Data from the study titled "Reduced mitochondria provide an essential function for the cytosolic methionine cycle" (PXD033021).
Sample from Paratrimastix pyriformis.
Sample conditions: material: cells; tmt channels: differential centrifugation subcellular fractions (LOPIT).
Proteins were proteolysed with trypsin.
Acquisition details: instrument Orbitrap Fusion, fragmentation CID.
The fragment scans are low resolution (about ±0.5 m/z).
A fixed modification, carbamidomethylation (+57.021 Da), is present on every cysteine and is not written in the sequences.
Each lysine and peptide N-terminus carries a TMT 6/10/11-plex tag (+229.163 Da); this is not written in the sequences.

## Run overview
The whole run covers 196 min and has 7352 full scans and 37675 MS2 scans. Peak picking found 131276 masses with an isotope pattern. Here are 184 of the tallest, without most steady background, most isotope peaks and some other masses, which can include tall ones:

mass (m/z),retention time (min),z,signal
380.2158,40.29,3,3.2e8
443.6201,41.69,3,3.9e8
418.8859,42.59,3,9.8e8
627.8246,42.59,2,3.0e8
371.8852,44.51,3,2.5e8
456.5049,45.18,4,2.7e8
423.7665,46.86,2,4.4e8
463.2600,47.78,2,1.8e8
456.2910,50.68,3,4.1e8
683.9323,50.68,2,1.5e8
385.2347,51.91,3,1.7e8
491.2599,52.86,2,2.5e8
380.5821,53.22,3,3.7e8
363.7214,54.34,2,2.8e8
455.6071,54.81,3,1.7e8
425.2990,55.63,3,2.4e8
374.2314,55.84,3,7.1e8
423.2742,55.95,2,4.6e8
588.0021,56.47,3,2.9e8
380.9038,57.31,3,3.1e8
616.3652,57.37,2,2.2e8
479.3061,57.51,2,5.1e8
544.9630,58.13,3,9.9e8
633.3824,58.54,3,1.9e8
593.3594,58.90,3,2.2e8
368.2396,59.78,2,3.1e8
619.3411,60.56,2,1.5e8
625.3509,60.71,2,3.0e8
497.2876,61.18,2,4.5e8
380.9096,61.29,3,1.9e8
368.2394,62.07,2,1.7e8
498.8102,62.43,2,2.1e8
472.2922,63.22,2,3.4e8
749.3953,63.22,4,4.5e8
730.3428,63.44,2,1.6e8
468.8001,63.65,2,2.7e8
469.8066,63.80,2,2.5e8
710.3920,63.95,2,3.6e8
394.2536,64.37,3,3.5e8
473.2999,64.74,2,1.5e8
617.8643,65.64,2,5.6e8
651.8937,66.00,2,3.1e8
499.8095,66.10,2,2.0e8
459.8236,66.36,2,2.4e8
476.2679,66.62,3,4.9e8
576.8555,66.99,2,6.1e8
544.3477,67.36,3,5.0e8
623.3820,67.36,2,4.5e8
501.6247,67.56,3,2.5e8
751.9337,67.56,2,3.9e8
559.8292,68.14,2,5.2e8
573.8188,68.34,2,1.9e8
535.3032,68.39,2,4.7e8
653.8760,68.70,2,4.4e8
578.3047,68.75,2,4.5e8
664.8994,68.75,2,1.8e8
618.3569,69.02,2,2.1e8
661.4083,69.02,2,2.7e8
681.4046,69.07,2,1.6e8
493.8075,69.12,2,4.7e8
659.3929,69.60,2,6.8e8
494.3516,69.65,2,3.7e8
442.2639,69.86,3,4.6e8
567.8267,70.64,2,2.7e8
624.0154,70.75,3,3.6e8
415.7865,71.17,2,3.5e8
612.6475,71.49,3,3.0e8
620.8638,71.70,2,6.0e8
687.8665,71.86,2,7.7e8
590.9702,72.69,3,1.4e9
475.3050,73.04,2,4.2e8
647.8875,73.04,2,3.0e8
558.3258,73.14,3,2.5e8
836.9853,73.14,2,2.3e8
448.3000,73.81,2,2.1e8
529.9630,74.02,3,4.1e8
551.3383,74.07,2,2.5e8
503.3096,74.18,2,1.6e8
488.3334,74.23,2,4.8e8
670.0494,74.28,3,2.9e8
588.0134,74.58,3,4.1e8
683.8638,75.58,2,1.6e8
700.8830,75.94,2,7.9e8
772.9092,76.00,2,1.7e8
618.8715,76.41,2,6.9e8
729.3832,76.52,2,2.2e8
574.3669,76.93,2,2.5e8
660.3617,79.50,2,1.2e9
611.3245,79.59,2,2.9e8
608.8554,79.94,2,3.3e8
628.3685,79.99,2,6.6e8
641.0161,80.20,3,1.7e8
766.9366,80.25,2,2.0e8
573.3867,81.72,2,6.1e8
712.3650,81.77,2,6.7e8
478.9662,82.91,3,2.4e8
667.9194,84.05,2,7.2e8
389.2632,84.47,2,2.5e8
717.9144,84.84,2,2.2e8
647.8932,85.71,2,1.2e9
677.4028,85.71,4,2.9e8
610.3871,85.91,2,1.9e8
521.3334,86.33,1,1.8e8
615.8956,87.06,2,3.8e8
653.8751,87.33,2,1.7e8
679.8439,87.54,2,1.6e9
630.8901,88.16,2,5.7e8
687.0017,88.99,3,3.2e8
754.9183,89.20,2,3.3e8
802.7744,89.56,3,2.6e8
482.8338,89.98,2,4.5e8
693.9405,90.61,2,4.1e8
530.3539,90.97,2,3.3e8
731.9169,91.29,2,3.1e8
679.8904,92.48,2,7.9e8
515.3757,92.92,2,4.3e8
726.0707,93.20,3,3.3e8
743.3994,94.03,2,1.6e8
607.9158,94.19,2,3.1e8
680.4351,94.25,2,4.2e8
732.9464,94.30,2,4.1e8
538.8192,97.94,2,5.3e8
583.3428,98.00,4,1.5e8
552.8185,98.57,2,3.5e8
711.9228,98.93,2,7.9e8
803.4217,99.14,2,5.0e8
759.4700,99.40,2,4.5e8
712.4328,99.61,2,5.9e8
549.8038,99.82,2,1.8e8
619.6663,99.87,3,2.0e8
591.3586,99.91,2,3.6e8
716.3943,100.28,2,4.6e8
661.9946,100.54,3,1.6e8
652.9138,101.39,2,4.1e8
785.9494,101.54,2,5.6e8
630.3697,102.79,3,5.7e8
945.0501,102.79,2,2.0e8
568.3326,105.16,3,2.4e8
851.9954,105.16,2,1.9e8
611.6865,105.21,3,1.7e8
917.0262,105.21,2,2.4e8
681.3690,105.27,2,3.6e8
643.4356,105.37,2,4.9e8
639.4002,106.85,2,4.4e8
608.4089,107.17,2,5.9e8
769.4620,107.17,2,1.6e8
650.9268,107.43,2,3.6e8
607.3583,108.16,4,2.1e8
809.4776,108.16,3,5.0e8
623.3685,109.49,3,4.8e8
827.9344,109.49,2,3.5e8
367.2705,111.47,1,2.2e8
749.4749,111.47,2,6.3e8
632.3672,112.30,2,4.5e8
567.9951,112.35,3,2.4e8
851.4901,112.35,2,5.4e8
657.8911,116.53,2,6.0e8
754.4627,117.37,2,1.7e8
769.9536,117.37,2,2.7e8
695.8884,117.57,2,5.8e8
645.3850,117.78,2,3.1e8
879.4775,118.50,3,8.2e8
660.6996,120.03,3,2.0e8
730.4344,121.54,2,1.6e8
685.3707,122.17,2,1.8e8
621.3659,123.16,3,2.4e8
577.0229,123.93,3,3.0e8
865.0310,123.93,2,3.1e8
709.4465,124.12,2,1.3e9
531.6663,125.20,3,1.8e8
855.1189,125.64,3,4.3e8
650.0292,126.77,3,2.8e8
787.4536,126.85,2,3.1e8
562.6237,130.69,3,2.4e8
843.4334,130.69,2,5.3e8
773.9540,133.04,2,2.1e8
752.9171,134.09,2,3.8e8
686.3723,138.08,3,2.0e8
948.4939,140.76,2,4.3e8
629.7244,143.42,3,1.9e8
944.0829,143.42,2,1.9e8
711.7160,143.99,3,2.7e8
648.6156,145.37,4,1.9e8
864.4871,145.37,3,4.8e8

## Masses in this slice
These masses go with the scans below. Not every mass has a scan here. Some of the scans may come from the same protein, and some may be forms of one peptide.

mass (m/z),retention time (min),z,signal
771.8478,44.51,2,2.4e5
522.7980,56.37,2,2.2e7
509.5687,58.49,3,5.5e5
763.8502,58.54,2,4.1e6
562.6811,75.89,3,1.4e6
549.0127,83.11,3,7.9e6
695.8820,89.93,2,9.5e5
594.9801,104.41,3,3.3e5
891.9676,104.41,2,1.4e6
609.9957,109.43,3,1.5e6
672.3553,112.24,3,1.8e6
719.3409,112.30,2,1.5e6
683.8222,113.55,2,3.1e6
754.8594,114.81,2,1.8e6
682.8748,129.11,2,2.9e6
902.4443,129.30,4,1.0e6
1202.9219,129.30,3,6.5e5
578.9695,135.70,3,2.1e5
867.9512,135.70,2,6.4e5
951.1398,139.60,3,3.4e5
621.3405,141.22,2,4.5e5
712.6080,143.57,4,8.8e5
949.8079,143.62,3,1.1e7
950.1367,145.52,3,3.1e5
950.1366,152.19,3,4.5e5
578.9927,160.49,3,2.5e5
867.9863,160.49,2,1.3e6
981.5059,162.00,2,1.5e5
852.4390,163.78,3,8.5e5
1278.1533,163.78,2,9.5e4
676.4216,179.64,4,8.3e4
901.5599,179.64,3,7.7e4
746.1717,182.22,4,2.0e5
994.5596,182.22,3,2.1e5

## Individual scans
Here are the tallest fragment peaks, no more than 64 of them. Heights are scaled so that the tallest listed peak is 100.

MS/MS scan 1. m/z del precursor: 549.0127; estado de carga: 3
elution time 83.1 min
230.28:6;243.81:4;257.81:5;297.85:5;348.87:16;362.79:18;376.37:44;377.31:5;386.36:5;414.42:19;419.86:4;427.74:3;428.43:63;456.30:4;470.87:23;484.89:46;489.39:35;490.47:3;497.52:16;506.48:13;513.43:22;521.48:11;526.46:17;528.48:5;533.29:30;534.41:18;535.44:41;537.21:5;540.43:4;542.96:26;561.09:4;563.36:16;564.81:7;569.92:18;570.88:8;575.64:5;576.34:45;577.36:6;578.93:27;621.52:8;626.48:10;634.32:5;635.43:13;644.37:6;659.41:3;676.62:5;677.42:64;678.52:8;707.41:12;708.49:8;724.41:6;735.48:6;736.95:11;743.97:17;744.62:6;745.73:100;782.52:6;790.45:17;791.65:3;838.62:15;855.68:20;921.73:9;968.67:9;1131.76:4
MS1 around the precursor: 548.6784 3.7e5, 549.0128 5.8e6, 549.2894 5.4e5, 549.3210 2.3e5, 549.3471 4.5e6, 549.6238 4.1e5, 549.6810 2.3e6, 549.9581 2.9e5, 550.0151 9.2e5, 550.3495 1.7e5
Identified fragments: 376.37 -> y1, 489.39 -> y2, 576.34 -> y3, 677.42 -> y4, 790.45 -> y5, 921.73 -> y6, 1131.76 -> y8, 386.36 -> b1, 257.81 -> b2++, 724.41 -> b4, 362.79 -> b4++, 855.68 -> b5, 428.43 -> b5++, 968.67 -> b6, 484.89 -> b6++, 535.44 -> b7++, 578.93 -> b8++, 635.43 -> b9++, 659.41 -> y4-H2O, 621.52 -> y9-H2O++, 707.41 -> b4-NH3, 526.46 -> b7-H2O++, 569.92 -> b8-H2O++, 626.48 -> b9-H2O++, 377.31 -> y1 iso1, 490.47 -> y2 iso1, 577.36 -> y3 iso1, 678.52 -> y4 iso1, 791.65 -> y5 iso1
Candidates, best first:
* RQPLMITSIK | high
From: Narbonolide/10-deoxymethynolide synthase PikA1 (PAPYR_8948, A0ABQ8U9J5)

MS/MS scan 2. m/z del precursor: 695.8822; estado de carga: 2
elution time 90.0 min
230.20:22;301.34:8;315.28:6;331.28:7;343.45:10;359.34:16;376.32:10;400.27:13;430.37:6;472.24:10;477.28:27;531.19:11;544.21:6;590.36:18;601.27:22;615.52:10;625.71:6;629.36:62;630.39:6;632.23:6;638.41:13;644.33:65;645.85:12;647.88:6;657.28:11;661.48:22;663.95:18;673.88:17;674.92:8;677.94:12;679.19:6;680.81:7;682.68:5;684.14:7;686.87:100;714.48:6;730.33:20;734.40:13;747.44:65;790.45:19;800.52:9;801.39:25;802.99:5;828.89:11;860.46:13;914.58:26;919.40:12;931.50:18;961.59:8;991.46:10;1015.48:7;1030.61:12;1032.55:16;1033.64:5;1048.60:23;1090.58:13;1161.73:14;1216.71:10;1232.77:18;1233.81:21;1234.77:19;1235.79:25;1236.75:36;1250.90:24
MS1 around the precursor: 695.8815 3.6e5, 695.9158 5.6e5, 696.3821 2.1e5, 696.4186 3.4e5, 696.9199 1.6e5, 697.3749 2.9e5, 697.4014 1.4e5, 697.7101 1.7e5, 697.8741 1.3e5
Identified fragments: 644.33 -> y6, 991.46 -> y9, 1090.58 -> y10, 301.34 -> b1, 400.27 -> b2, 632.23 -> b4, 747.44 -> b5, 931.50 -> b7, 1030.61 -> b8, 1216.71 -> b10, 531.19 -> y5 or b3, 860.46 -> y8 or b6, 686.87 -> precursor-H2O++
Candidates, best first:
* AVMTDLAVGER | high
From: Narbonolide/10-deoxymethynolide synthase PikA1 (PAPYR_8948, A0ABQ8U9J5)

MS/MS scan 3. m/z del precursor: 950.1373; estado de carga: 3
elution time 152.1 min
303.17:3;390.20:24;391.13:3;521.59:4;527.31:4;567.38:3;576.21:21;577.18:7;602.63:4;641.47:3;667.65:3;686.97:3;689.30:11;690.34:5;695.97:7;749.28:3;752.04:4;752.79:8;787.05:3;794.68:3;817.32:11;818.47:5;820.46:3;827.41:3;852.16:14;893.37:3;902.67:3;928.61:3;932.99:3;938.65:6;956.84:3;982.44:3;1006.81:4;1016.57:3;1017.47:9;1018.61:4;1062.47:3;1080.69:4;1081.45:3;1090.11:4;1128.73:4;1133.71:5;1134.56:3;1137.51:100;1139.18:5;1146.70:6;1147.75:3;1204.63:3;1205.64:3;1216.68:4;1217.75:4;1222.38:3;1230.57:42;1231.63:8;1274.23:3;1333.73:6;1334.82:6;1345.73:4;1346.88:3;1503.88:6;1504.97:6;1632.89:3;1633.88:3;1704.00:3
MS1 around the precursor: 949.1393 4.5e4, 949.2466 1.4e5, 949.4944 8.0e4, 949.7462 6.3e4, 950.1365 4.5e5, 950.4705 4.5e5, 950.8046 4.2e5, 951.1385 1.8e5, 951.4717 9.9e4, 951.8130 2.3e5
Identified fragments: 303.17 -> y2, 390.20 -> y3, 576.21 -> y4, 689.30 -> y5, 817.32 -> y6, 1017.47 -> y8, 1216.68 -> y10, 1345.73 -> y11, 527.31 -> b3, 641.47 -> b4, 902.67 -> b6, 1062.47 -> b7, 1133.71 -> b8, 1204.63 -> b9, 1333.73 -> b10, 695.97 -> b11++, 1503.88 -> b12, 752.79 -> b12++, 1632.89 -> b13, 1704.00 -> b14, 852.16 -> b14++, 1016.57 -> b17++, 1080.69 -> b18++, 1137.51 -> b19++, 1230.57 -> b20++, 391.13 -> y3 iso1, 577.18 -> y4 iso1, 690.34 -> y5 iso1, 818.47 -> y6 iso1, 1018.61 -> y8 iso1, 1134.56 -> b8 iso1, 1205.64 -> b9 iso1, 1217.75 -> y10 iso1, 1334.82 -> b10 iso1, 1346.88 -> y11 iso1, 1504.97 -> b12 iso1, 1633.88 -> b13 iso1
Candidates, best first:
* LALNTCCAAEGLQ[Deamidated]AQAEQLWSQR | low
* LALNTCCAAEGLQAQ[Deamidated]AEQLWSQR | low
From: Narbonolide/10-deoxymethynolide synthase PikA1 (PAPYR_8948, A0ABQ8U9J5)

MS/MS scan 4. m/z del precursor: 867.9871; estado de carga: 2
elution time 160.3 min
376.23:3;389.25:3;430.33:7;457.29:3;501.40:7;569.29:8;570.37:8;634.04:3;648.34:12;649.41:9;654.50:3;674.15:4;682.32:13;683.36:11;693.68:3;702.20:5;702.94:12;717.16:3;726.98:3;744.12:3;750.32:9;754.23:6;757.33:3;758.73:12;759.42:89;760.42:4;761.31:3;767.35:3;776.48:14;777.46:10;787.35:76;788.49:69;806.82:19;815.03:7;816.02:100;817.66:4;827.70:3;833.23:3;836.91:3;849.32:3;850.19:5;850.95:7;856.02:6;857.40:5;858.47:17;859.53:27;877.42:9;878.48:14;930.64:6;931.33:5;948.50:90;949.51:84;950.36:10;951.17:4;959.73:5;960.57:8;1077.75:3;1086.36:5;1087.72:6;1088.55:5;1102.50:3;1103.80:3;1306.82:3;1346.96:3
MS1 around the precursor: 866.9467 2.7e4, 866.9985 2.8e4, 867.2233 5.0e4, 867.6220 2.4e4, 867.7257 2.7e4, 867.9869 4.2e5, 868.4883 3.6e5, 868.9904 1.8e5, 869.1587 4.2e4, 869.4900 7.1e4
Identified fragments: 389.25 -> y4, 787.35 -> y8, 858.47 -> y9, 1087.72 -> y11, 430.33 -> b2, 501.40 -> b3, 648.34 -> b4, 776.48 -> b5, 877.42 -> b6, 948.50 -> b7, 1102.50 -> b9, 759.42 -> b5-NH3, 930.64 -> b7-H2O, 760.42 -> b5-NH3 iso1, 1088.55 -> y11 iso1
Candidates, best first:
* TVAFQTAPGPFGLIS | high
From: Narbonolide/10-deoxymethynolide synthase PikA1 (PAPYR_8948, A0ABQ8U9J5)

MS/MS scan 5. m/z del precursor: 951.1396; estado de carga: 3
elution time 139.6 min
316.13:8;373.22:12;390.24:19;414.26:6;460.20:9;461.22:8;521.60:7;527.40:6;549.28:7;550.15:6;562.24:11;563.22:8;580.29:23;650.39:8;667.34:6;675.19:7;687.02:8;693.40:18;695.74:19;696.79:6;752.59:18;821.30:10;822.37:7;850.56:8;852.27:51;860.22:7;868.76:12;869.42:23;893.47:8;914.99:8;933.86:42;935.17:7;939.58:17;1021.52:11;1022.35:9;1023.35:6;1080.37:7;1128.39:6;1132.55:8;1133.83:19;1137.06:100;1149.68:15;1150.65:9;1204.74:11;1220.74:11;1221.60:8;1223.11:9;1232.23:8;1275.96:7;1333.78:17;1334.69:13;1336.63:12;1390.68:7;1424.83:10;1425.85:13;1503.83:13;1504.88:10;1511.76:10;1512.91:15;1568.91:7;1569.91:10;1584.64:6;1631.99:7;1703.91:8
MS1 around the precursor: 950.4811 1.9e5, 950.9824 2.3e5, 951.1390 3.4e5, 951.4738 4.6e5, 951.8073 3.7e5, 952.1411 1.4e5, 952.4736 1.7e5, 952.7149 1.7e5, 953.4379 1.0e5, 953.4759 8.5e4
Identified fragments: 390.24 -> y3, 580.29 -> y4, 693.40 -> y5, 821.30 -> y6, 1021.52 -> y8, 1149.68 -> y9, 1220.74 -> y10, 675.19 -> y11++, 860.22 -> y15++, 414.26 -> b2, 527.40 -> b3, 1133.83 -> b8, 1204.74 -> b9, 1333.78 -> b10, 1390.68 -> b11, 695.74 -> b11++, 1503.83 -> b12, 752.59 -> b12++, 1631.99 -> b13, 852.27 -> b14++, 1080.37 -> b18++, 1137.06 -> b19++, 373.22 -> y3-NH3, 562.24 -> y4-H2O, 1132.55 -> y9-NH3, 687.02 -> b11-H2O++, 1022.35 -> y8 iso1, 1150.65 -> y9 iso1, 1221.60 -> y10 iso1, 1334.69 -> b10 iso1, 1504.88 -> b12 iso1
Candidates, best first:
* LALNTCCAAEGLQAQAEQLW[Trp->Kynurenin]SQR | fairly high
From: Narbonolide/10-deoxymethynolide synthase PikA1 (PAPYR_8948, A0ABQ8U9J5)

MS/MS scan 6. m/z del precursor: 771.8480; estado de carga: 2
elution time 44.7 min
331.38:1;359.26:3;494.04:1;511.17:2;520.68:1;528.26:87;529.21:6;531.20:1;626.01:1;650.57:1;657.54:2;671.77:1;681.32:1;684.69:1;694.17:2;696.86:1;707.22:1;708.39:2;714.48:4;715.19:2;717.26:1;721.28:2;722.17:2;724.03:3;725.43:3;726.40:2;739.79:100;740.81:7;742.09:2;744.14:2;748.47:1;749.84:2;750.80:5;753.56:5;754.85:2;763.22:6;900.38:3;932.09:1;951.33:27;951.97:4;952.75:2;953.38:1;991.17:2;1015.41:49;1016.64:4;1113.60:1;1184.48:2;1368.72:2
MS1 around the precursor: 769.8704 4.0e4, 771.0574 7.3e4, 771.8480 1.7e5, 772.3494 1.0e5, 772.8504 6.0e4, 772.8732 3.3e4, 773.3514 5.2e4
Identified fragments: 528.26 -> y4, 1184.48 -> y9, 359.26 -> b1, 900.38 -> b5, 1015.41 -> b6, 1368.72 -> b9, 725.43 -> a4, 529.21 -> y4 iso1
Candidates, best first:
* EACYM[Oxidation]DPQQR | high
From: Narbonolide/10-deoxymethynolide synthase PikA1 (PAPYR_8948, A0ABQ8U9J5)

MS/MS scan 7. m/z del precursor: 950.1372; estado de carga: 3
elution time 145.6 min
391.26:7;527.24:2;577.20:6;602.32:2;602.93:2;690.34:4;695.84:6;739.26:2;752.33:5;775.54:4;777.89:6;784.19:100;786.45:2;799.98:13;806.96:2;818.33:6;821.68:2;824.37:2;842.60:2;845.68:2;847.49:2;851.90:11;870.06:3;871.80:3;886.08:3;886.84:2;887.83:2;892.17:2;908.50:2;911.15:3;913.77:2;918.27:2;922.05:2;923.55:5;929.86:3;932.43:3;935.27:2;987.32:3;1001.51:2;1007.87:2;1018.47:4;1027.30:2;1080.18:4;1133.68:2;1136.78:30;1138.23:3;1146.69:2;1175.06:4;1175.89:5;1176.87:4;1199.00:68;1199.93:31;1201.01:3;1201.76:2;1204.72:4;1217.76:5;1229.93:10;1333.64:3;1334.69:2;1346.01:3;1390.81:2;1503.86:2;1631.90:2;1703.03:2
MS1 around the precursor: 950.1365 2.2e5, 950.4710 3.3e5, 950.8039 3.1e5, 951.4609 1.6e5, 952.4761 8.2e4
Relative to scan 5, this peptide measures about 3.01 Da lighter. Recurring here: that scan's b11, b11++, b12, b12++, b13, b14++, b18++ and b19++. Moved by the same mass: scan 5's y4 to 577.20, y5 to 690.34, y6 to 818.33, y8 to 1018.47, y9 to 1146.69.
Identified fragments: 391.26 -> y3, 577.20 -> y4, 690.34 -> y5, 818.33 -> y6, 1018.47 -> y8, 1146.69 -> y9, 1217.76 -> y10, 1133.68 -> b8, 1204.72 -> b9, 1333.64 -> b10, 1390.81 -> b11, 695.84 -> b11++, 1503.86 -> b12, 752.33 -> b12++, 1631.90 -> b13, 1703.03 -> b14, 851.90 -> b14++, 1080.18 -> b18++, 1136.78 -> b19++, 1229.93 -> b20++, 1334.69 -> b10 iso1
Candidates, best first:
* LALNTCCAAEGLQAQAEQLWSQ[Deamidated]R | fairly high
From: Narbonolide/10-deoxymethynolide synthase PikA1 (PAPYR_8948, A0ABQ8U9J5)

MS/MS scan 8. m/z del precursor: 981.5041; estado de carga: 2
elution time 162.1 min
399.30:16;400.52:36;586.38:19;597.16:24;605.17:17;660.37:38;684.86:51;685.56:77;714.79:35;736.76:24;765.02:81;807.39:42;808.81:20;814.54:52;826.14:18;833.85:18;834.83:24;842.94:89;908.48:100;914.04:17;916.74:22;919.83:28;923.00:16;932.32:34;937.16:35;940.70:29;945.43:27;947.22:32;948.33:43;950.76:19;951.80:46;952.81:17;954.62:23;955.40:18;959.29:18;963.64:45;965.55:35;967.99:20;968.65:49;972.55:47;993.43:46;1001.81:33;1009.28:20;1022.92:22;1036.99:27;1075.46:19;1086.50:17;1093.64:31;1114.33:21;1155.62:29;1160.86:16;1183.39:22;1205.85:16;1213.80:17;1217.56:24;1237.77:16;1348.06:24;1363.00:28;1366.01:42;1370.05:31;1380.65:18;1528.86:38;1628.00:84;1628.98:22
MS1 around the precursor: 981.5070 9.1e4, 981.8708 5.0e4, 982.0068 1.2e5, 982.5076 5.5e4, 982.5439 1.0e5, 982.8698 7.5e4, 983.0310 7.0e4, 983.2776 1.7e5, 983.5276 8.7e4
Identified fragments: 597.16 -> y6, 1155.62 -> y12, 400.52 -> b2, 660.37 -> b4, 807.39 -> b5, 908.48 -> b6, 965.55 -> b7, 1093.64 -> b8, 1237.77 -> b10, 1528.86 -> b12, 1628.00 -> b13, 972.55 -> precursor-H2O++, 1628.98 -> b13 iso1
Candidates, best first:
* VAFLFTGQGSQYVGMGA | high
From: Narbonolide/10-deoxymethynolide synthase PikA1 (PAPYR_8948, A0ABQ8U9J5)

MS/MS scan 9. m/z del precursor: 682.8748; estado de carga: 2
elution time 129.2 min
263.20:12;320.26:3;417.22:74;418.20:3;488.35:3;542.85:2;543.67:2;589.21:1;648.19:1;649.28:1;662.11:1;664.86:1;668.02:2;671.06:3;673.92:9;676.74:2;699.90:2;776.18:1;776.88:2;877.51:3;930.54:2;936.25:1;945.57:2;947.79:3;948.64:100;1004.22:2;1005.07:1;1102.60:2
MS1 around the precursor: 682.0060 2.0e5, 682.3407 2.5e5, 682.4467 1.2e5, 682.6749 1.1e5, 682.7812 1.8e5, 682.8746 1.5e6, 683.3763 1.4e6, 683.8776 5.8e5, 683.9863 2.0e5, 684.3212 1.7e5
Compared with scan 4, the neutral mass is about 370.22 Da lighter. Shared peaks include scan 4's b6, b7 and b9. Shifted by that mass: that scan's y8 to 417.22 (y4 here), y9 to 488.35 (y5 here).
Identified fragments: 263.20 -> y2, 320.26 -> y3, 417.22 -> y4, 488.35 -> y5, 877.51 -> b6, 948.64 -> b7, 1102.60 -> b9, 930.54 -> b7-H2O, 673.92 -> precursor-H2O++, 418.20 -> y4 iso1
Candidates, best first:
* TVAFQTAPGPF | high
From: Narbonolide/10-deoxymethynolide synthase PikA1 (PAPYR_8948, A0ABQ8U9J5)

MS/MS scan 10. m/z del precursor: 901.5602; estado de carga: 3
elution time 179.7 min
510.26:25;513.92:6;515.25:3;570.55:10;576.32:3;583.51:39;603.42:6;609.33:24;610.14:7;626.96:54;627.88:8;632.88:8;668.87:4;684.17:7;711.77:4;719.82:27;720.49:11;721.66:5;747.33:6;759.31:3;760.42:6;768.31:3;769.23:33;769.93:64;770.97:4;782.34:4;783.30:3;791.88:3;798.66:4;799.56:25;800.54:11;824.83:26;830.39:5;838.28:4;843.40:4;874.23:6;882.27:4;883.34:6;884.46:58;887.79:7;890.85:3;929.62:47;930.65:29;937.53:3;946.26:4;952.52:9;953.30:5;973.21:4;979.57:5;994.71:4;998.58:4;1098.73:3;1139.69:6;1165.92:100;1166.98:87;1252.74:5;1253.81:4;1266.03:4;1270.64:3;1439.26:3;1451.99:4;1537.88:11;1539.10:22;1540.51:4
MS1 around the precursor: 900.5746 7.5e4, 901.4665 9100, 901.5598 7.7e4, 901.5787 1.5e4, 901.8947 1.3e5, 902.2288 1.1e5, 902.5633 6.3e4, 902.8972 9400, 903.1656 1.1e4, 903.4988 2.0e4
Identified fragments: 603.42 -> y3, 799.56 -> y5, 1165.92 -> y9, 583.51 -> y9++, 887.79 -> y15++, 515.25 -> b3, 929.62 -> b7, 1139.69 -> b9, 570.55 -> b9++, 1252.74 -> b10, 626.96 -> b10++, 719.82 -> b12++, 1537.88 -> b13, 769.93 -> b13++, 952.52 -> b17++, 800.54 -> y5 iso1, 930.65 -> b7 iso1, 1166.98 -> y9 iso1, 1253.81 -> b10 iso1
Candidates, best first:
* TLAPAFVPLLN[Deamidated]AVPAVVPVNLK | fairly high
From: Narbonolide/10-deoxymethynolide synthase PikA1 (PAPYR_8948, A0ABQ8U9J5)

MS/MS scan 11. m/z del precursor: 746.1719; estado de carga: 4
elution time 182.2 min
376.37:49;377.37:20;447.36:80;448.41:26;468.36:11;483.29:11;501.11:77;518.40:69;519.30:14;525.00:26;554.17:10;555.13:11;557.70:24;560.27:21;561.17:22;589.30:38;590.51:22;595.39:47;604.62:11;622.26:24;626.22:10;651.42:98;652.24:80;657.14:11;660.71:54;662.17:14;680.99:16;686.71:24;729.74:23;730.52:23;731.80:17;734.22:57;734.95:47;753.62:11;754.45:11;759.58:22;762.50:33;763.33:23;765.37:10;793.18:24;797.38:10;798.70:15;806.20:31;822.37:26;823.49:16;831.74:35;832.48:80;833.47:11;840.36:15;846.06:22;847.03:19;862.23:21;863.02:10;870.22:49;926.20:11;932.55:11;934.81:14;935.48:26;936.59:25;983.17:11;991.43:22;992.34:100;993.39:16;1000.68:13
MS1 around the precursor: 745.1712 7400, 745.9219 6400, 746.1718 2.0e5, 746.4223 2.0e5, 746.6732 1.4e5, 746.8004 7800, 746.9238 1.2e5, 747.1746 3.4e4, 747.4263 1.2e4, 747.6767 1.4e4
Identified fragments: 376.37 -> y1, 447.36 -> y2, 518.40 -> y3, 589.30 -> y4, 832.48 -> y7, 1000.68 -> y9, 831.74 -> y15++, 765.37 -> b5, 935.48 -> b7, 762.50 -> b13++, 806.20 -> b14++, 448.41 -> y2 iso1, 519.30 -> y3 iso1, 833.47 -> y7 iso1
Candidates, best first:
* STSLFLGLASLFGSEELPASGVAAAK | high
From: Narbonolide/10-deoxymethynolide synthase PikA1 (PAPYR_8948, A0ABQ8U9J5)

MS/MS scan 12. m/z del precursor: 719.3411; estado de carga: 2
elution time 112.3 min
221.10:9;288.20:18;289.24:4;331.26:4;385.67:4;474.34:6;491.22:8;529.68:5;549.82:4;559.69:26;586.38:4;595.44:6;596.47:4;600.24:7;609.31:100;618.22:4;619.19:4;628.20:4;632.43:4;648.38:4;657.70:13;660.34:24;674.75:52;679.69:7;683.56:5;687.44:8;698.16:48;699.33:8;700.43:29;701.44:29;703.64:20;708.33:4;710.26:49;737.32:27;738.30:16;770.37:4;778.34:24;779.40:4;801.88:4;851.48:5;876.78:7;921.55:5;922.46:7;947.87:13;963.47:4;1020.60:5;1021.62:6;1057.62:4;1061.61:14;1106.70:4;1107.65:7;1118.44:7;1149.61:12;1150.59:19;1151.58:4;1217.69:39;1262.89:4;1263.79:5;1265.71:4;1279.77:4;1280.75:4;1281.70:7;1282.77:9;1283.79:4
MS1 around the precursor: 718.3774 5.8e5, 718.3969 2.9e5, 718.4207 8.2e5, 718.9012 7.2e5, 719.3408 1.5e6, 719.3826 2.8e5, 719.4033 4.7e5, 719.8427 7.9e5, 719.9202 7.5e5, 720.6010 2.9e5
Identified fragments: 221.10 -> y2, 660.34 -> y7, 474.34 -> b2, 618.22 -> b4, 778.34 -> b5, 1061.61 -> b8, 1118.44 -> b9, 1217.69 -> b10, 600.24 -> b4-H2O, 710.26 -> precursor-H2O++, 779.40 -> b5 iso1
Candidates, best first:
* LMGSCPGEGVMA | high
From: Narbonolide/10-deoxymethynolide synthase PikA1 (PAPYR_8948, A0ABQ8U9J5)

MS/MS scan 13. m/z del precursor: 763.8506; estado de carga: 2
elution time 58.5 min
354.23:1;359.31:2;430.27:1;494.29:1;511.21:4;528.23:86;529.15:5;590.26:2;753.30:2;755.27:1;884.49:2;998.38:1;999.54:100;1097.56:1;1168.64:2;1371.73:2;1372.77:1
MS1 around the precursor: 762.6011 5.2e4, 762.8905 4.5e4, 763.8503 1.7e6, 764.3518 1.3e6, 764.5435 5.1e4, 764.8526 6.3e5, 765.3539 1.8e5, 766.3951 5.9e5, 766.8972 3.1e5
Compared with scan 6, the neutral mass is about 15.99 Da lighter. Shared peaks include scan 6's b1 and y4. Shifted by that mass: scan 6's b5 to 884.49, b6 to 999.54, y9 to 1168.64.
Identified fragments: 528.23 -> y4, 1168.64 -> y9, 359.31 -> b1, 884.49 -> b5, 999.54 -> b6, 511.21 -> y4-NH3, 529.15 -> y4 iso1
Candidates, best first:
* EACYMDPQQR | high
From: Narbonolide/10-deoxymethynolide synthase PikA1 (PAPYR_8948, A0ABQ8U9J5)

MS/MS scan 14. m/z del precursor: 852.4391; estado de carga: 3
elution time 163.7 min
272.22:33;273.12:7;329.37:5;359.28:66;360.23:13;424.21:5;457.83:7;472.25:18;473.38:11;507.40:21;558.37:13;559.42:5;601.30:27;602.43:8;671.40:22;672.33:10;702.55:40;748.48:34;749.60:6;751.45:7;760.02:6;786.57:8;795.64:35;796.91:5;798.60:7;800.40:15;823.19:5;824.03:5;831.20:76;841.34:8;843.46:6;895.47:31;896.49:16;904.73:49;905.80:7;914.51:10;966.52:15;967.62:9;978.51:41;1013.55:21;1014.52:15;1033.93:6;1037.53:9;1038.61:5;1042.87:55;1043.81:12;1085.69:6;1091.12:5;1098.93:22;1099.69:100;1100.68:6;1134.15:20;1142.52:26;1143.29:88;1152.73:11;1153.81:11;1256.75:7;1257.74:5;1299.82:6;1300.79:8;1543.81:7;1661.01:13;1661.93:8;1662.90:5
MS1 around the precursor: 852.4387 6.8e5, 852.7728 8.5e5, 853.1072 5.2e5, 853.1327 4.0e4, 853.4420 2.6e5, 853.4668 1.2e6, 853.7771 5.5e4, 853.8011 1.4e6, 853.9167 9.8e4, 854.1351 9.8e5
Identified fragments: 272.22 -> y2, 359.28 -> y3, 472.25 -> y4, 601.30 -> y5, 748.48 -> y6, 895.47 -> y7, 966.52 -> y8, 1037.53 -> y9, 1152.73 -> y10, 1299.82 -> y11, 558.37 -> b4, 671.40 -> b5, 800.40 -> b6, 914.51 -> b7, 457.83 -> b7++, 1013.55 -> b8, 507.40 -> b8++, 1256.75 -> b10, 702.55 -> b11++, 760.02 -> b12++, 795.64 -> b13++, 831.20 -> b14++, 904.73 -> b15++, 1042.87 -> b17++, 1098.93 -> b18++, 1142.52 -> b19++, 786.57 -> b13-H2O++, 559.42 -> b4 iso1, 602.43 -> y5 iso1, 672.33 -> b5 iso1, 749.60 -> y6 iso1, 967.62 -> y8 iso1, 1014.52 -> b8 iso1, 1038.61 -> y9 iso1, 1257.74 -> b10 iso1
Candidates, best first:
* SAGLIENVDQFDAAFFEISPR | high
From: Narbonolide/10-deoxymethynolide synthase PikA1 (PAPYR_8948, A0ABQ8U9J5)

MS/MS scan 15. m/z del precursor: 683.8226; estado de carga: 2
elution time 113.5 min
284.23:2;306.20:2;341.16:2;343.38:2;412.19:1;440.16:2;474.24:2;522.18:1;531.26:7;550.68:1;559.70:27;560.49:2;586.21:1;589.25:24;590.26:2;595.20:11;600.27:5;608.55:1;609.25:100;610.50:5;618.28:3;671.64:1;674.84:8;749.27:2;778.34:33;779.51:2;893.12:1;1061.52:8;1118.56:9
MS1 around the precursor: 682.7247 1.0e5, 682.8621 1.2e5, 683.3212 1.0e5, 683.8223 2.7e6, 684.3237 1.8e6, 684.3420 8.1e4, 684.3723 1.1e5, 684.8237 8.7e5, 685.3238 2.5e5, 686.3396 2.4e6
Against scan 12, this peptide measures about 71.04 Da lighter. The peaks in common include that scan's b4, b5, b8 and b9. Moved by the same mass: scan 12's y7 to 589.25 (y6 here).
Identified fragments: 589.25 -> y6, 531.26 -> b3, 618.28 -> b4, 778.34 -> b5, 1061.52 -> b8, 1118.56 -> b9, 600.27 -> b4-H2O, 674.84 -> precursor-H2O++, 779.51 -> b5 iso1
Candidates, best first:
* LMGSCPGEGVM | high
From: Narbonolide/10-deoxymethynolide synthase PikA1 (PAPYR_8948, A0ABQ8U9J5)

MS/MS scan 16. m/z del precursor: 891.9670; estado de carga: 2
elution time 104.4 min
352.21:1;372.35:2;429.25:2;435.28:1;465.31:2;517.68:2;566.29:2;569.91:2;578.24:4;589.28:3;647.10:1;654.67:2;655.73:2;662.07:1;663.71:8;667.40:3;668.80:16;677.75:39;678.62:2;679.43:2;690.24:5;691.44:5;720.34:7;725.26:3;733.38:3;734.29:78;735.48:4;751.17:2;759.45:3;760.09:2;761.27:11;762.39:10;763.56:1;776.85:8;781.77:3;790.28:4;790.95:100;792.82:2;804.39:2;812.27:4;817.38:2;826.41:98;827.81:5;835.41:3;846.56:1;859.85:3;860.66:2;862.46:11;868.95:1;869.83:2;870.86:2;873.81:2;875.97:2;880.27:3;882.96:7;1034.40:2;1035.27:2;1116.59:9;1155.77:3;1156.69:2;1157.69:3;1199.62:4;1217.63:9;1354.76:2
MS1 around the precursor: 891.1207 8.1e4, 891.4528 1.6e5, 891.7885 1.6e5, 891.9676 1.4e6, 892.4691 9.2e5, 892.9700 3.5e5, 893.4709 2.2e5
Identified fragments: 667.40 -> y6, 589.28 -> b4, 690.24 -> b5, 761.27 -> b6, 1116.59 -> b9, 1217.63 -> b10, 734.29 -> b12++, 790.95 -> b13++, 826.41 -> b14++, 1199.62 -> b10-H2O, 733.38 -> a6, 862.46 -> a7, 668.80 -> y12-H2O++ or b11-H2O++, 677.75 -> y12++ or b11++, 882.96 -> precursor-H2O++
Candidates, best first:
* AAGCTAEPETHLLAL | high
From: Narbonolide/10-deoxymethynolide synthase PikA1 (PAPYR_8948, A0ABQ8U9J5)

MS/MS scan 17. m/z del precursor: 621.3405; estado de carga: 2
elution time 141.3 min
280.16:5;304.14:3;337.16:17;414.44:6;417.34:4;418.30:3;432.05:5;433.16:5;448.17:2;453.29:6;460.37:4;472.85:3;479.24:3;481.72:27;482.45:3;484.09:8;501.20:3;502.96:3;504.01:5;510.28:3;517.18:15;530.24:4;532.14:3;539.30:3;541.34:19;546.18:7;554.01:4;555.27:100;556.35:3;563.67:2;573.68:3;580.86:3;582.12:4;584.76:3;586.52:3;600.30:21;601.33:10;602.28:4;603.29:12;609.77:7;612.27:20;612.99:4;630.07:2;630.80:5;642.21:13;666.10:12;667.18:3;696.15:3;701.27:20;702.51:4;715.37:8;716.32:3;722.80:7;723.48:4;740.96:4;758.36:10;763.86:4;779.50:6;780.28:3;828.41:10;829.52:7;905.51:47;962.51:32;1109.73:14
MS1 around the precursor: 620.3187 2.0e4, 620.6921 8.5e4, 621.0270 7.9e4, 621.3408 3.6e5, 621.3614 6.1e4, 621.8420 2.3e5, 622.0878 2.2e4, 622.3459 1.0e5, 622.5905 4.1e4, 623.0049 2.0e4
Identified fragments: 280.16 -> y2, 337.16 -> y3, 484.09 -> y4, 541.34 -> y5, 642.21 -> y6, 828.41 -> y8, 414.44 -> b2, 501.20 -> b3, 600.30 -> b4, 701.27 -> b5, 758.36 -> b6, 905.51 -> b7, 962.51 -> b8, 1109.73 -> b9, 612.27 -> precursor-H2O++, 601.33 -> b4 iso1, 829.52 -> y8 iso1
Candidates, best first:
* LASVTGFGFN | high
From: Narbonolide/10-deoxymethynolide synthase PikA1 (PAPYR_8948, A0ABQ8U9J5)

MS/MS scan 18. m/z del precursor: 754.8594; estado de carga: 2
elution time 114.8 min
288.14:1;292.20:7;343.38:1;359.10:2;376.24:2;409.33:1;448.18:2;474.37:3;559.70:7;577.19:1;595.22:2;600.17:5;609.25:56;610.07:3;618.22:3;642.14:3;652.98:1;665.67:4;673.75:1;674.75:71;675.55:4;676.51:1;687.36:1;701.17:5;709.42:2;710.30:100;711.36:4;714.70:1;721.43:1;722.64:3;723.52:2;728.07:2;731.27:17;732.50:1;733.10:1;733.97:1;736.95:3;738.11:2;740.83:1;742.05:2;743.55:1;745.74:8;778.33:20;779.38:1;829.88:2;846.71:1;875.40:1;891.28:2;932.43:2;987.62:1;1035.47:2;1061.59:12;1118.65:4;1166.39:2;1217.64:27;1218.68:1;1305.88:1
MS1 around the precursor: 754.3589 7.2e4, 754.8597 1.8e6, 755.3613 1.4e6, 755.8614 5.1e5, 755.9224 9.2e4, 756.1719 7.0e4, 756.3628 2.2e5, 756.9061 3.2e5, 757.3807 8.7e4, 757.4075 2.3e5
Compared with scan 12, this peptide measures about 71.04 Da heavier. The peaks in common include that scan's b2, b4, b5, b8, b9 and b10. Moved by the same mass: that scan's y2 to 292.20 (y3 here), y7 to 731.27 (y8 here).
Identified fragments: 292.20 -> y3, 448.18 -> y5, 731.27 -> y8, 1166.39 -> y12, 474.37 -> b2, 618.22 -> b4, 778.33 -> b5, 1061.59 -> b8, 1118.65 -> b9, 1217.64 -> b10, 600.17 -> b4-H2O, 745.74 -> precursor-H2O++, 779.38 -> b5 iso1, 1218.68 -> b10 iso1
Candidates, best first:
* LMGSCPGEGVMAA | high
From: Narbonolide/10-deoxymethynolide synthase PikA1 (PAPYR_8948, A0ABQ8U9J5)

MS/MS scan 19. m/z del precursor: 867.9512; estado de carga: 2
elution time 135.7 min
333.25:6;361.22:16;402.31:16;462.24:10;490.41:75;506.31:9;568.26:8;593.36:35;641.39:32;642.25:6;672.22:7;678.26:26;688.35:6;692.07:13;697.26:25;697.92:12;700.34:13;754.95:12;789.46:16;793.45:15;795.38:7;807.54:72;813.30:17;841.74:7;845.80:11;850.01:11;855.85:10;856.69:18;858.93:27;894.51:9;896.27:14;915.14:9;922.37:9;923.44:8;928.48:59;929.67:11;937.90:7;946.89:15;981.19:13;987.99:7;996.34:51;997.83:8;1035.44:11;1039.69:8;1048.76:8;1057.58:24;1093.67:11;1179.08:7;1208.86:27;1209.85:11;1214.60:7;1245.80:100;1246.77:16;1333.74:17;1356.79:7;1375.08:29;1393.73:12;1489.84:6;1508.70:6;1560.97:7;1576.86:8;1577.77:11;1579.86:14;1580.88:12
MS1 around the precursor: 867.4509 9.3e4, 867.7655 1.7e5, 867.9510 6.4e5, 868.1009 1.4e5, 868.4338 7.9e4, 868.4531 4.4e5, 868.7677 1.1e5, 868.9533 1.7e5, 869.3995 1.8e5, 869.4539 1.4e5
Identified fragments: 402.31 -> y4, 678.26 -> y6, 807.54 -> y7, 922.37 -> y8, 1035.44 -> y9, 1245.80 -> y11, 361.22 -> b1, 490.41 -> b2, 700.34 -> b4, 813.30 -> b5, 928.48 -> b6, 1057.58 -> b7, 1333.74 -> b9, 1489.84 -> b11, 1560.97 -> b12, 789.46 -> y7-H2O, 1356.79 -> y12-H2O, 795.38 -> b5-H2O, 1039.69 -> b7-H2O, 333.25 -> a1, 462.24 -> a2, 858.93 -> precursor-H2O++, 929.67 -> b6 iso1, 1246.77 -> y11 iso1
Candidates, best first:
* MEPILDEFEGVAR | high
From: Narbonolide/10-deoxymethynolide synthase PikA1 (PAPYR_8948, A0ABQ8U9J5)

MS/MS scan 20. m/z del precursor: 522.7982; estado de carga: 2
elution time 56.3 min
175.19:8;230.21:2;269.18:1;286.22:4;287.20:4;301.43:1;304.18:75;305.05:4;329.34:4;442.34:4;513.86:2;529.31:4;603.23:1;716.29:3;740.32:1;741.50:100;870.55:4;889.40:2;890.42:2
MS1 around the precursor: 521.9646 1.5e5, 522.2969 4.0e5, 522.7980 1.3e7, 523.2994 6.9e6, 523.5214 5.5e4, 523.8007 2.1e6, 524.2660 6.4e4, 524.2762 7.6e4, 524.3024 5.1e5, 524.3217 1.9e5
Identified fragments: 175.19 -> y1, 304.18 -> y2, 716.29 -> y6, 329.34 -> b1, 442.34 -> b2, 529.31 -> b3, 741.50 -> b5, 870.55 -> b6, 286.22 -> y2-H2O, 513.86 -> precursor-H2O++
Candidates, best first:
* VLSPDER | high
From: Narbonolide/10-deoxymethynolide synthase PikA1 (PAPYR_8948, A0ABQ8U9J5)

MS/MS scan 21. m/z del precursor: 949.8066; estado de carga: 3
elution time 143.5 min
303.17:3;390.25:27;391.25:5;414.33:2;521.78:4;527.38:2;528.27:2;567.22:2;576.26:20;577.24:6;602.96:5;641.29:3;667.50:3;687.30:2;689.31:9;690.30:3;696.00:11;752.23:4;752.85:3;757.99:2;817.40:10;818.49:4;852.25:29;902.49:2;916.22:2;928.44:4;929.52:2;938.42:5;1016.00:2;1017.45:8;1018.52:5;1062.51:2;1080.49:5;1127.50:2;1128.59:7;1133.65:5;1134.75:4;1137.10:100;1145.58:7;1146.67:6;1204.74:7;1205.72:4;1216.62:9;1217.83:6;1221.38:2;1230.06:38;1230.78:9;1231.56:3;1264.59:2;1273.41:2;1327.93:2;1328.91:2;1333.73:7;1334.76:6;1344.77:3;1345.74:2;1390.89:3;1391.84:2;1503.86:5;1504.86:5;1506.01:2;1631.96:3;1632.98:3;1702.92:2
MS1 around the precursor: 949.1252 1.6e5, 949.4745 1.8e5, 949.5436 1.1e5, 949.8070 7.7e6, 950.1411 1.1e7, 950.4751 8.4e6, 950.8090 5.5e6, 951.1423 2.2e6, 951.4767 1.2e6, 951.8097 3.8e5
Relative to scan 7, this peptide measures about 0.99 Da lighter. Shared peaks include that scan's b9, b10, b11++, b12, b13, b14, b14++ and b20++.
Identified fragments: 303.17 -> y2, 390.25 -> y3, 576.26 -> y4, 689.31 -> y5, 817.40 -> y6, 1017.45 -> y8, 1145.58 -> y9, 1216.62 -> y10, 1344.77 -> y11, 414.33 -> b2, 527.38 -> b3, 641.29 -> b4, 902.49 -> b6, 1062.51 -> b7, 1133.65 -> b8, 1204.74 -> b9, 1333.73 -> b10, 696.00 -> b11++, 1503.86 -> b12, 1631.96 -> b13, 1702.92 -> b14, 852.25 -> b14++, 1016.00 -> b17++, 1230.06 -> b20++, 928.44 -> y7-H2O, 1128.59 -> y9-NH3, 391.25 -> y3 iso1, 577.24 -> y4 iso1, 690.30 -> y5 iso1, 818.49 -> y6 iso1, 1018.52 -> y8 iso1, 1134.75 -> b8 iso1, 1146.67 -> y9 iso1, 1205.72 -> b9 iso1, 1334.76 -> b10 iso1, 1345.74 -> y11 iso1, 1504.86 -> b12 iso1, 1632.98 -> b13 iso1
Candidates, best first:
* LALNTCCAAEGLQAQAEQLWSQR | high
From: Narbonolide/10-deoxymethynolide synthase PikA1 (PAPYR_8948, A0ABQ8U9J5)

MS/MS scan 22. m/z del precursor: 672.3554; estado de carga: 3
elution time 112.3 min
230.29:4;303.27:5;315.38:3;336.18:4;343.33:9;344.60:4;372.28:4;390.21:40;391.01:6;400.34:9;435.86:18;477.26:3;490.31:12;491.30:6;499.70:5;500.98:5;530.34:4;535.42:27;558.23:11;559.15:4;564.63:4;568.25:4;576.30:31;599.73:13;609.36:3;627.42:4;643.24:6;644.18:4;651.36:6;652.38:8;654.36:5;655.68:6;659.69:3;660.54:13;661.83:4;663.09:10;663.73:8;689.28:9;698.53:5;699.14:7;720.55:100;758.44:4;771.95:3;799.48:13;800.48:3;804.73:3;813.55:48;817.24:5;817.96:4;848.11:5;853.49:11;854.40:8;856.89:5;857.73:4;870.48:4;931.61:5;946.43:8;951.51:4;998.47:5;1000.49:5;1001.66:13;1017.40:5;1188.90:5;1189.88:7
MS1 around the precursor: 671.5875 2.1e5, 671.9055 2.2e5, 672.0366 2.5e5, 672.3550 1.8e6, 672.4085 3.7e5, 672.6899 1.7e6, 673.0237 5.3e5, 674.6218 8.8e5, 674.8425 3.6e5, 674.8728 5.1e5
Against scan 21, this peptide measures about 832.35 Da lighter. The peaks in common include scan 21's y2, y3, y4, y5 and y8. Moved by the same mass, divided by the ion's charge: that scan's b9 to 372.28 (b2 here), b13 to 799.48 (b6 here), b14 to 870.48 (b7 here), b14++ to 435.86 (b7++ here), b20++ to 813.55 (b13++ here).
Identified fragments: 303.27 -> y2, 390.21 -> y3, 576.30 -> y4, 689.28 -> y5, 946.43 -> y7, 1017.40 -> y8, 372.28 -> b2, 799.48 -> b6, 870.48 -> b7, 435.86 -> b7++, 998.47 -> b8, 535.42 -> b9++, 720.55 -> b12++, 813.55 -> b13++, 856.89 -> b14++, 1000.49 -> y8-NH3, 853.49 -> b7-NH3, 530.34 -> a4, 400.34 -> b6++ or y6-H2O++, 558.23 -> b4 or y4-H2O, 599.73 -> b10++ or y10-H2O++, 663.73 -> b11++ or y11-H2O++, 854.40 -> b7-NH3 iso1
Candidates, best first:
* AAEGLQAQAEQLWSQR | high
From: Narbonolide/10-deoxymethynolide synthase PikA1 (PAPYR_8948, A0ABQ8U9J5)

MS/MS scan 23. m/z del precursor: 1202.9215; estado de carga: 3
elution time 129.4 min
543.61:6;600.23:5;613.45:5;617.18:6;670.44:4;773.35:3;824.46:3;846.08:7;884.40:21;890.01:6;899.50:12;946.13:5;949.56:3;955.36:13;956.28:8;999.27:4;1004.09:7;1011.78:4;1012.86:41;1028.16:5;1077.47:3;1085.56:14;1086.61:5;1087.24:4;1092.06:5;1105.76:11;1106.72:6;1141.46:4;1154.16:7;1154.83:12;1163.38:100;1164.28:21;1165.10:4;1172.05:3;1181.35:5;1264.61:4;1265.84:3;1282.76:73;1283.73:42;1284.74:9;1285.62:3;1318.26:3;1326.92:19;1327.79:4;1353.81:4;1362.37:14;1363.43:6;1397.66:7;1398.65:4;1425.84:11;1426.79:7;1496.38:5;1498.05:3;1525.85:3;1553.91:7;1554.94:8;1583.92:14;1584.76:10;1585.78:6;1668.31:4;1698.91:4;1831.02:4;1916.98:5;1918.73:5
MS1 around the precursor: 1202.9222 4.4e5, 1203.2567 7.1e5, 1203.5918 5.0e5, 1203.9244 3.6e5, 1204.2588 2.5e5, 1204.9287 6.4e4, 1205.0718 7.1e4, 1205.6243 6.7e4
Identified fragments: 617.18 -> y5, 884.40 -> y8, 1282.76 -> y12, 1397.66 -> y13, 1583.92 -> y14, 1698.91 -> y15, 1916.98 -> y17, 1498.05 -> y26++, 613.45 -> b4, 670.44 -> b5, 899.50 -> b7, 1085.56 -> b8, 1425.84 -> b11, 1553.91 -> b12, 846.08 -> b13++, 1012.86 -> b16++, 1105.76 -> b17++, 1163.38 -> b18++, 1362.37 -> b22++, 1668.31 -> b28++, 1264.61 -> y12-H2O, 1154.16 -> b18-H2O++, 955.36 -> y9 or b15++, 1326.92 -> b21++ or b10, 1086.61 -> b8 iso1, 1283.73 -> y12 iso1, 1398.65 -> y13 iso1, 1426.79 -> b11 iso1, 1584.76 -> y14 iso1
Candidates, best first:
* AQALGTQWIQVQHSMDWDPTEAPVASEEPR | high
From: Narbonolide/10-deoxymethynolide synthase PikA1 (PAPYR_8948, A0ABQ8U9J5)

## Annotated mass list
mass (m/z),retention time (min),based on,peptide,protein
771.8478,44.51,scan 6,EACYM[Oxidation]DPQQR,Narbonolide/10-deoxymethynolide synthase PikA1 (A0ABQ8U9J5)
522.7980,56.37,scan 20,VLSPDER,Narbonolide/10-deoxymethynolide synthase PikA1 (A0ABQ8U9J5)
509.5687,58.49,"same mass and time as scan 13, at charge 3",EACYMDPQQR,Narbonolide/10-deoxymethynolide synthase PikA1 (A0ABQ8U9J5)
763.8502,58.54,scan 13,EACYMDPQQR,Narbonolide/10-deoxymethynolide synthase PikA1 (A0ABQ8U9J5)
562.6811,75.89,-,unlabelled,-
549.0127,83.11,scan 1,RQPLMITSIK,Narbonolide/10-deoxymethynolide synthase PikA1 (A0ABQ8U9J5)
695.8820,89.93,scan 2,AVMTDLAVGER,Narbonolide/10-deoxymethynolide synthase PikA1 (A0ABQ8U9J5)
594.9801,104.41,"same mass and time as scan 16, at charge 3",AAGCTAEPETHLLAL,Narbonolide/10-deoxymethynolide synthase PikA1 (A0ABQ8U9J5)
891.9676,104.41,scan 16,AAGCTAEPETHLLAL,Narbonolide/10-deoxymethynolide synthase PikA1 (A0ABQ8U9J5)
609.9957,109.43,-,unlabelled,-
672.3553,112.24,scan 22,AAEGLQAQAEQLWSQR,Narbonolide/10-deoxymethynolide synthase PikA1 (A0ABQ8U9J5)
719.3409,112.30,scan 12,LMGSCPGEGVMA,Narbonolide/10-deoxymethynolide synthase PikA1 (A0ABQ8U9J5)
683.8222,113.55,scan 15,LMGSCPGEGVM,Narbonolide/10-deoxymethynolide synthase PikA1 (A0ABQ8U9J5)
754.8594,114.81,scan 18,LMGSCPGEGVMAA,Narbonolide/10-deoxymethynolide synthase PikA1 (A0ABQ8U9J5)
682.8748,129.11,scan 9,TVAFQTAPGPF,Narbonolide/10-deoxymethynolide synthase PikA1 (A0ABQ8U9J5)
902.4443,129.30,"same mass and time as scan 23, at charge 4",AQALGTQWIQVQHSMDWDPTEAPVASEEPR,Narbonolide/10-deoxymethynolide synthase PikA1 (A0ABQ8U9J5)
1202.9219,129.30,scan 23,AQALGTQWIQVQHSMDWDPTEAPVASEEPR,Narbonolide/10-deoxymethynolide synthase PikA1 (A0ABQ8U9J5)
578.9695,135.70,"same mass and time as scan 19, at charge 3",MEPILDEFEGVAR,Narbonolide/10-deoxymethynolide synthase PikA1 (A0ABQ8U9J5)
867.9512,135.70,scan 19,MEPILDEFEGVAR,Narbonolide/10-deoxymethynolide synthase PikA1 (A0ABQ8U9J5)
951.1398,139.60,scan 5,LALNTCCAAEGLQAQAEQLW[Trp->Kynurenin]SQR,Narbonolide/10-deoxymethynolide synthase PikA1 (A0ABQ8U9J5)
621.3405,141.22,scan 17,LASVTGFGFN,Narbonolide/10-deoxymethynolide synthase PikA1 (A0ABQ8U9J5)
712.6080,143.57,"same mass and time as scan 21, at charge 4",LALNTCCAAEGLQAQAEQLWSQR,Narbonolide/10-deoxymethynolide synthase PikA1 (A0ABQ8U9J5)
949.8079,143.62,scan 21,LALNTCCAAEGLQAQAEQLWSQR,Narbonolide/10-deoxymethynolide synthase PikA1 (A0ABQ8U9J5)
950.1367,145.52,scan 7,LALNTCCAAEGLQAQAEQLWSQ[Deamidated]R,Narbonolide/10-deoxymethynolide synthase PikA1 (A0ABQ8U9J5)
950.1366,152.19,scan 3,LALNTCCAAEGLQ[Deamidated]AQAEQLWSQR (site uncertain),Narbonolide/10-deoxymethynolide synthase PikA1 (A0ABQ8U9J5)
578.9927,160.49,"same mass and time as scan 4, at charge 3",TVAFQTAPGPFGLIS,Narbonolide/10-deoxymethynolide synthase PikA1 (A0ABQ8U9J5)
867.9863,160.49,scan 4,TVAFQTAPGPFGLIS,Narbonolide/10-deoxymethynolide synthase PikA1 (A0ABQ8U9J5)
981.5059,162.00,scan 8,VAFLFTGQGSQYVGMGA,Narbonolide/10-deoxymethynolide synthase PikA1 (A0ABQ8U9J5)
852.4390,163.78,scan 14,SAGLIENVDQFDAAFFEISPR,Narbonolide/10-deoxymethynolide synthase PikA1 (A0ABQ8U9J5)
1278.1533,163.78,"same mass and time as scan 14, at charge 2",SAGLIENVDQFDAAFFEISPR,Narbonolide/10-deoxymethynolide synthase PikA1 (A0ABQ8U9J5)
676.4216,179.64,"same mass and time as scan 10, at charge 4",TLAPAFVPLLN[Deamidated]AVPAVVPVNLK,Narbonolide/10-deoxymethynolide synthase PikA1 (A0ABQ8U9J5)
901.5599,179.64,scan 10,TLAPAFVPLLN[Deamidated]AVPAVVPVNLK,Narbonolide/10-deoxymethynolide synthase PikA1 (A0ABQ8U9J5)
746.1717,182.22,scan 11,STSLFLGLASLFGSEELPASGVAAAK,Narbonolide/10-deoxymethynolide synthase PikA1 (A0ABQ8U9J5)
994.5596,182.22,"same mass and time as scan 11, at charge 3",STSLFLGLASLFGSEELPASGVAAAK,Narbonolide/10-deoxymethynolide synthase PikA1 (A0ABQ8U9J5)

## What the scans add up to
- Scans 1, 2, 3, 4, 5, 6, 7, 8, 9, 10, 11, 12, 13, 14, 15, 16, 17, 18, 19, 20, 21, 22 and 23: 19 peptides of Narbonolide/10-deoxymethynolide synthase PikA1 (PAPYR_8948, A0ABQ8U9J5). These scans cover residues 7523-7545, 7561-7586, 7633-7662, 7979-8009, 8138-8144, 8258-8267, 8302-8323, 8334-8343, 8370-8384, 8469-8485, 8596-8608, 8618-8628 and 8678-8705 of its 17079 residues.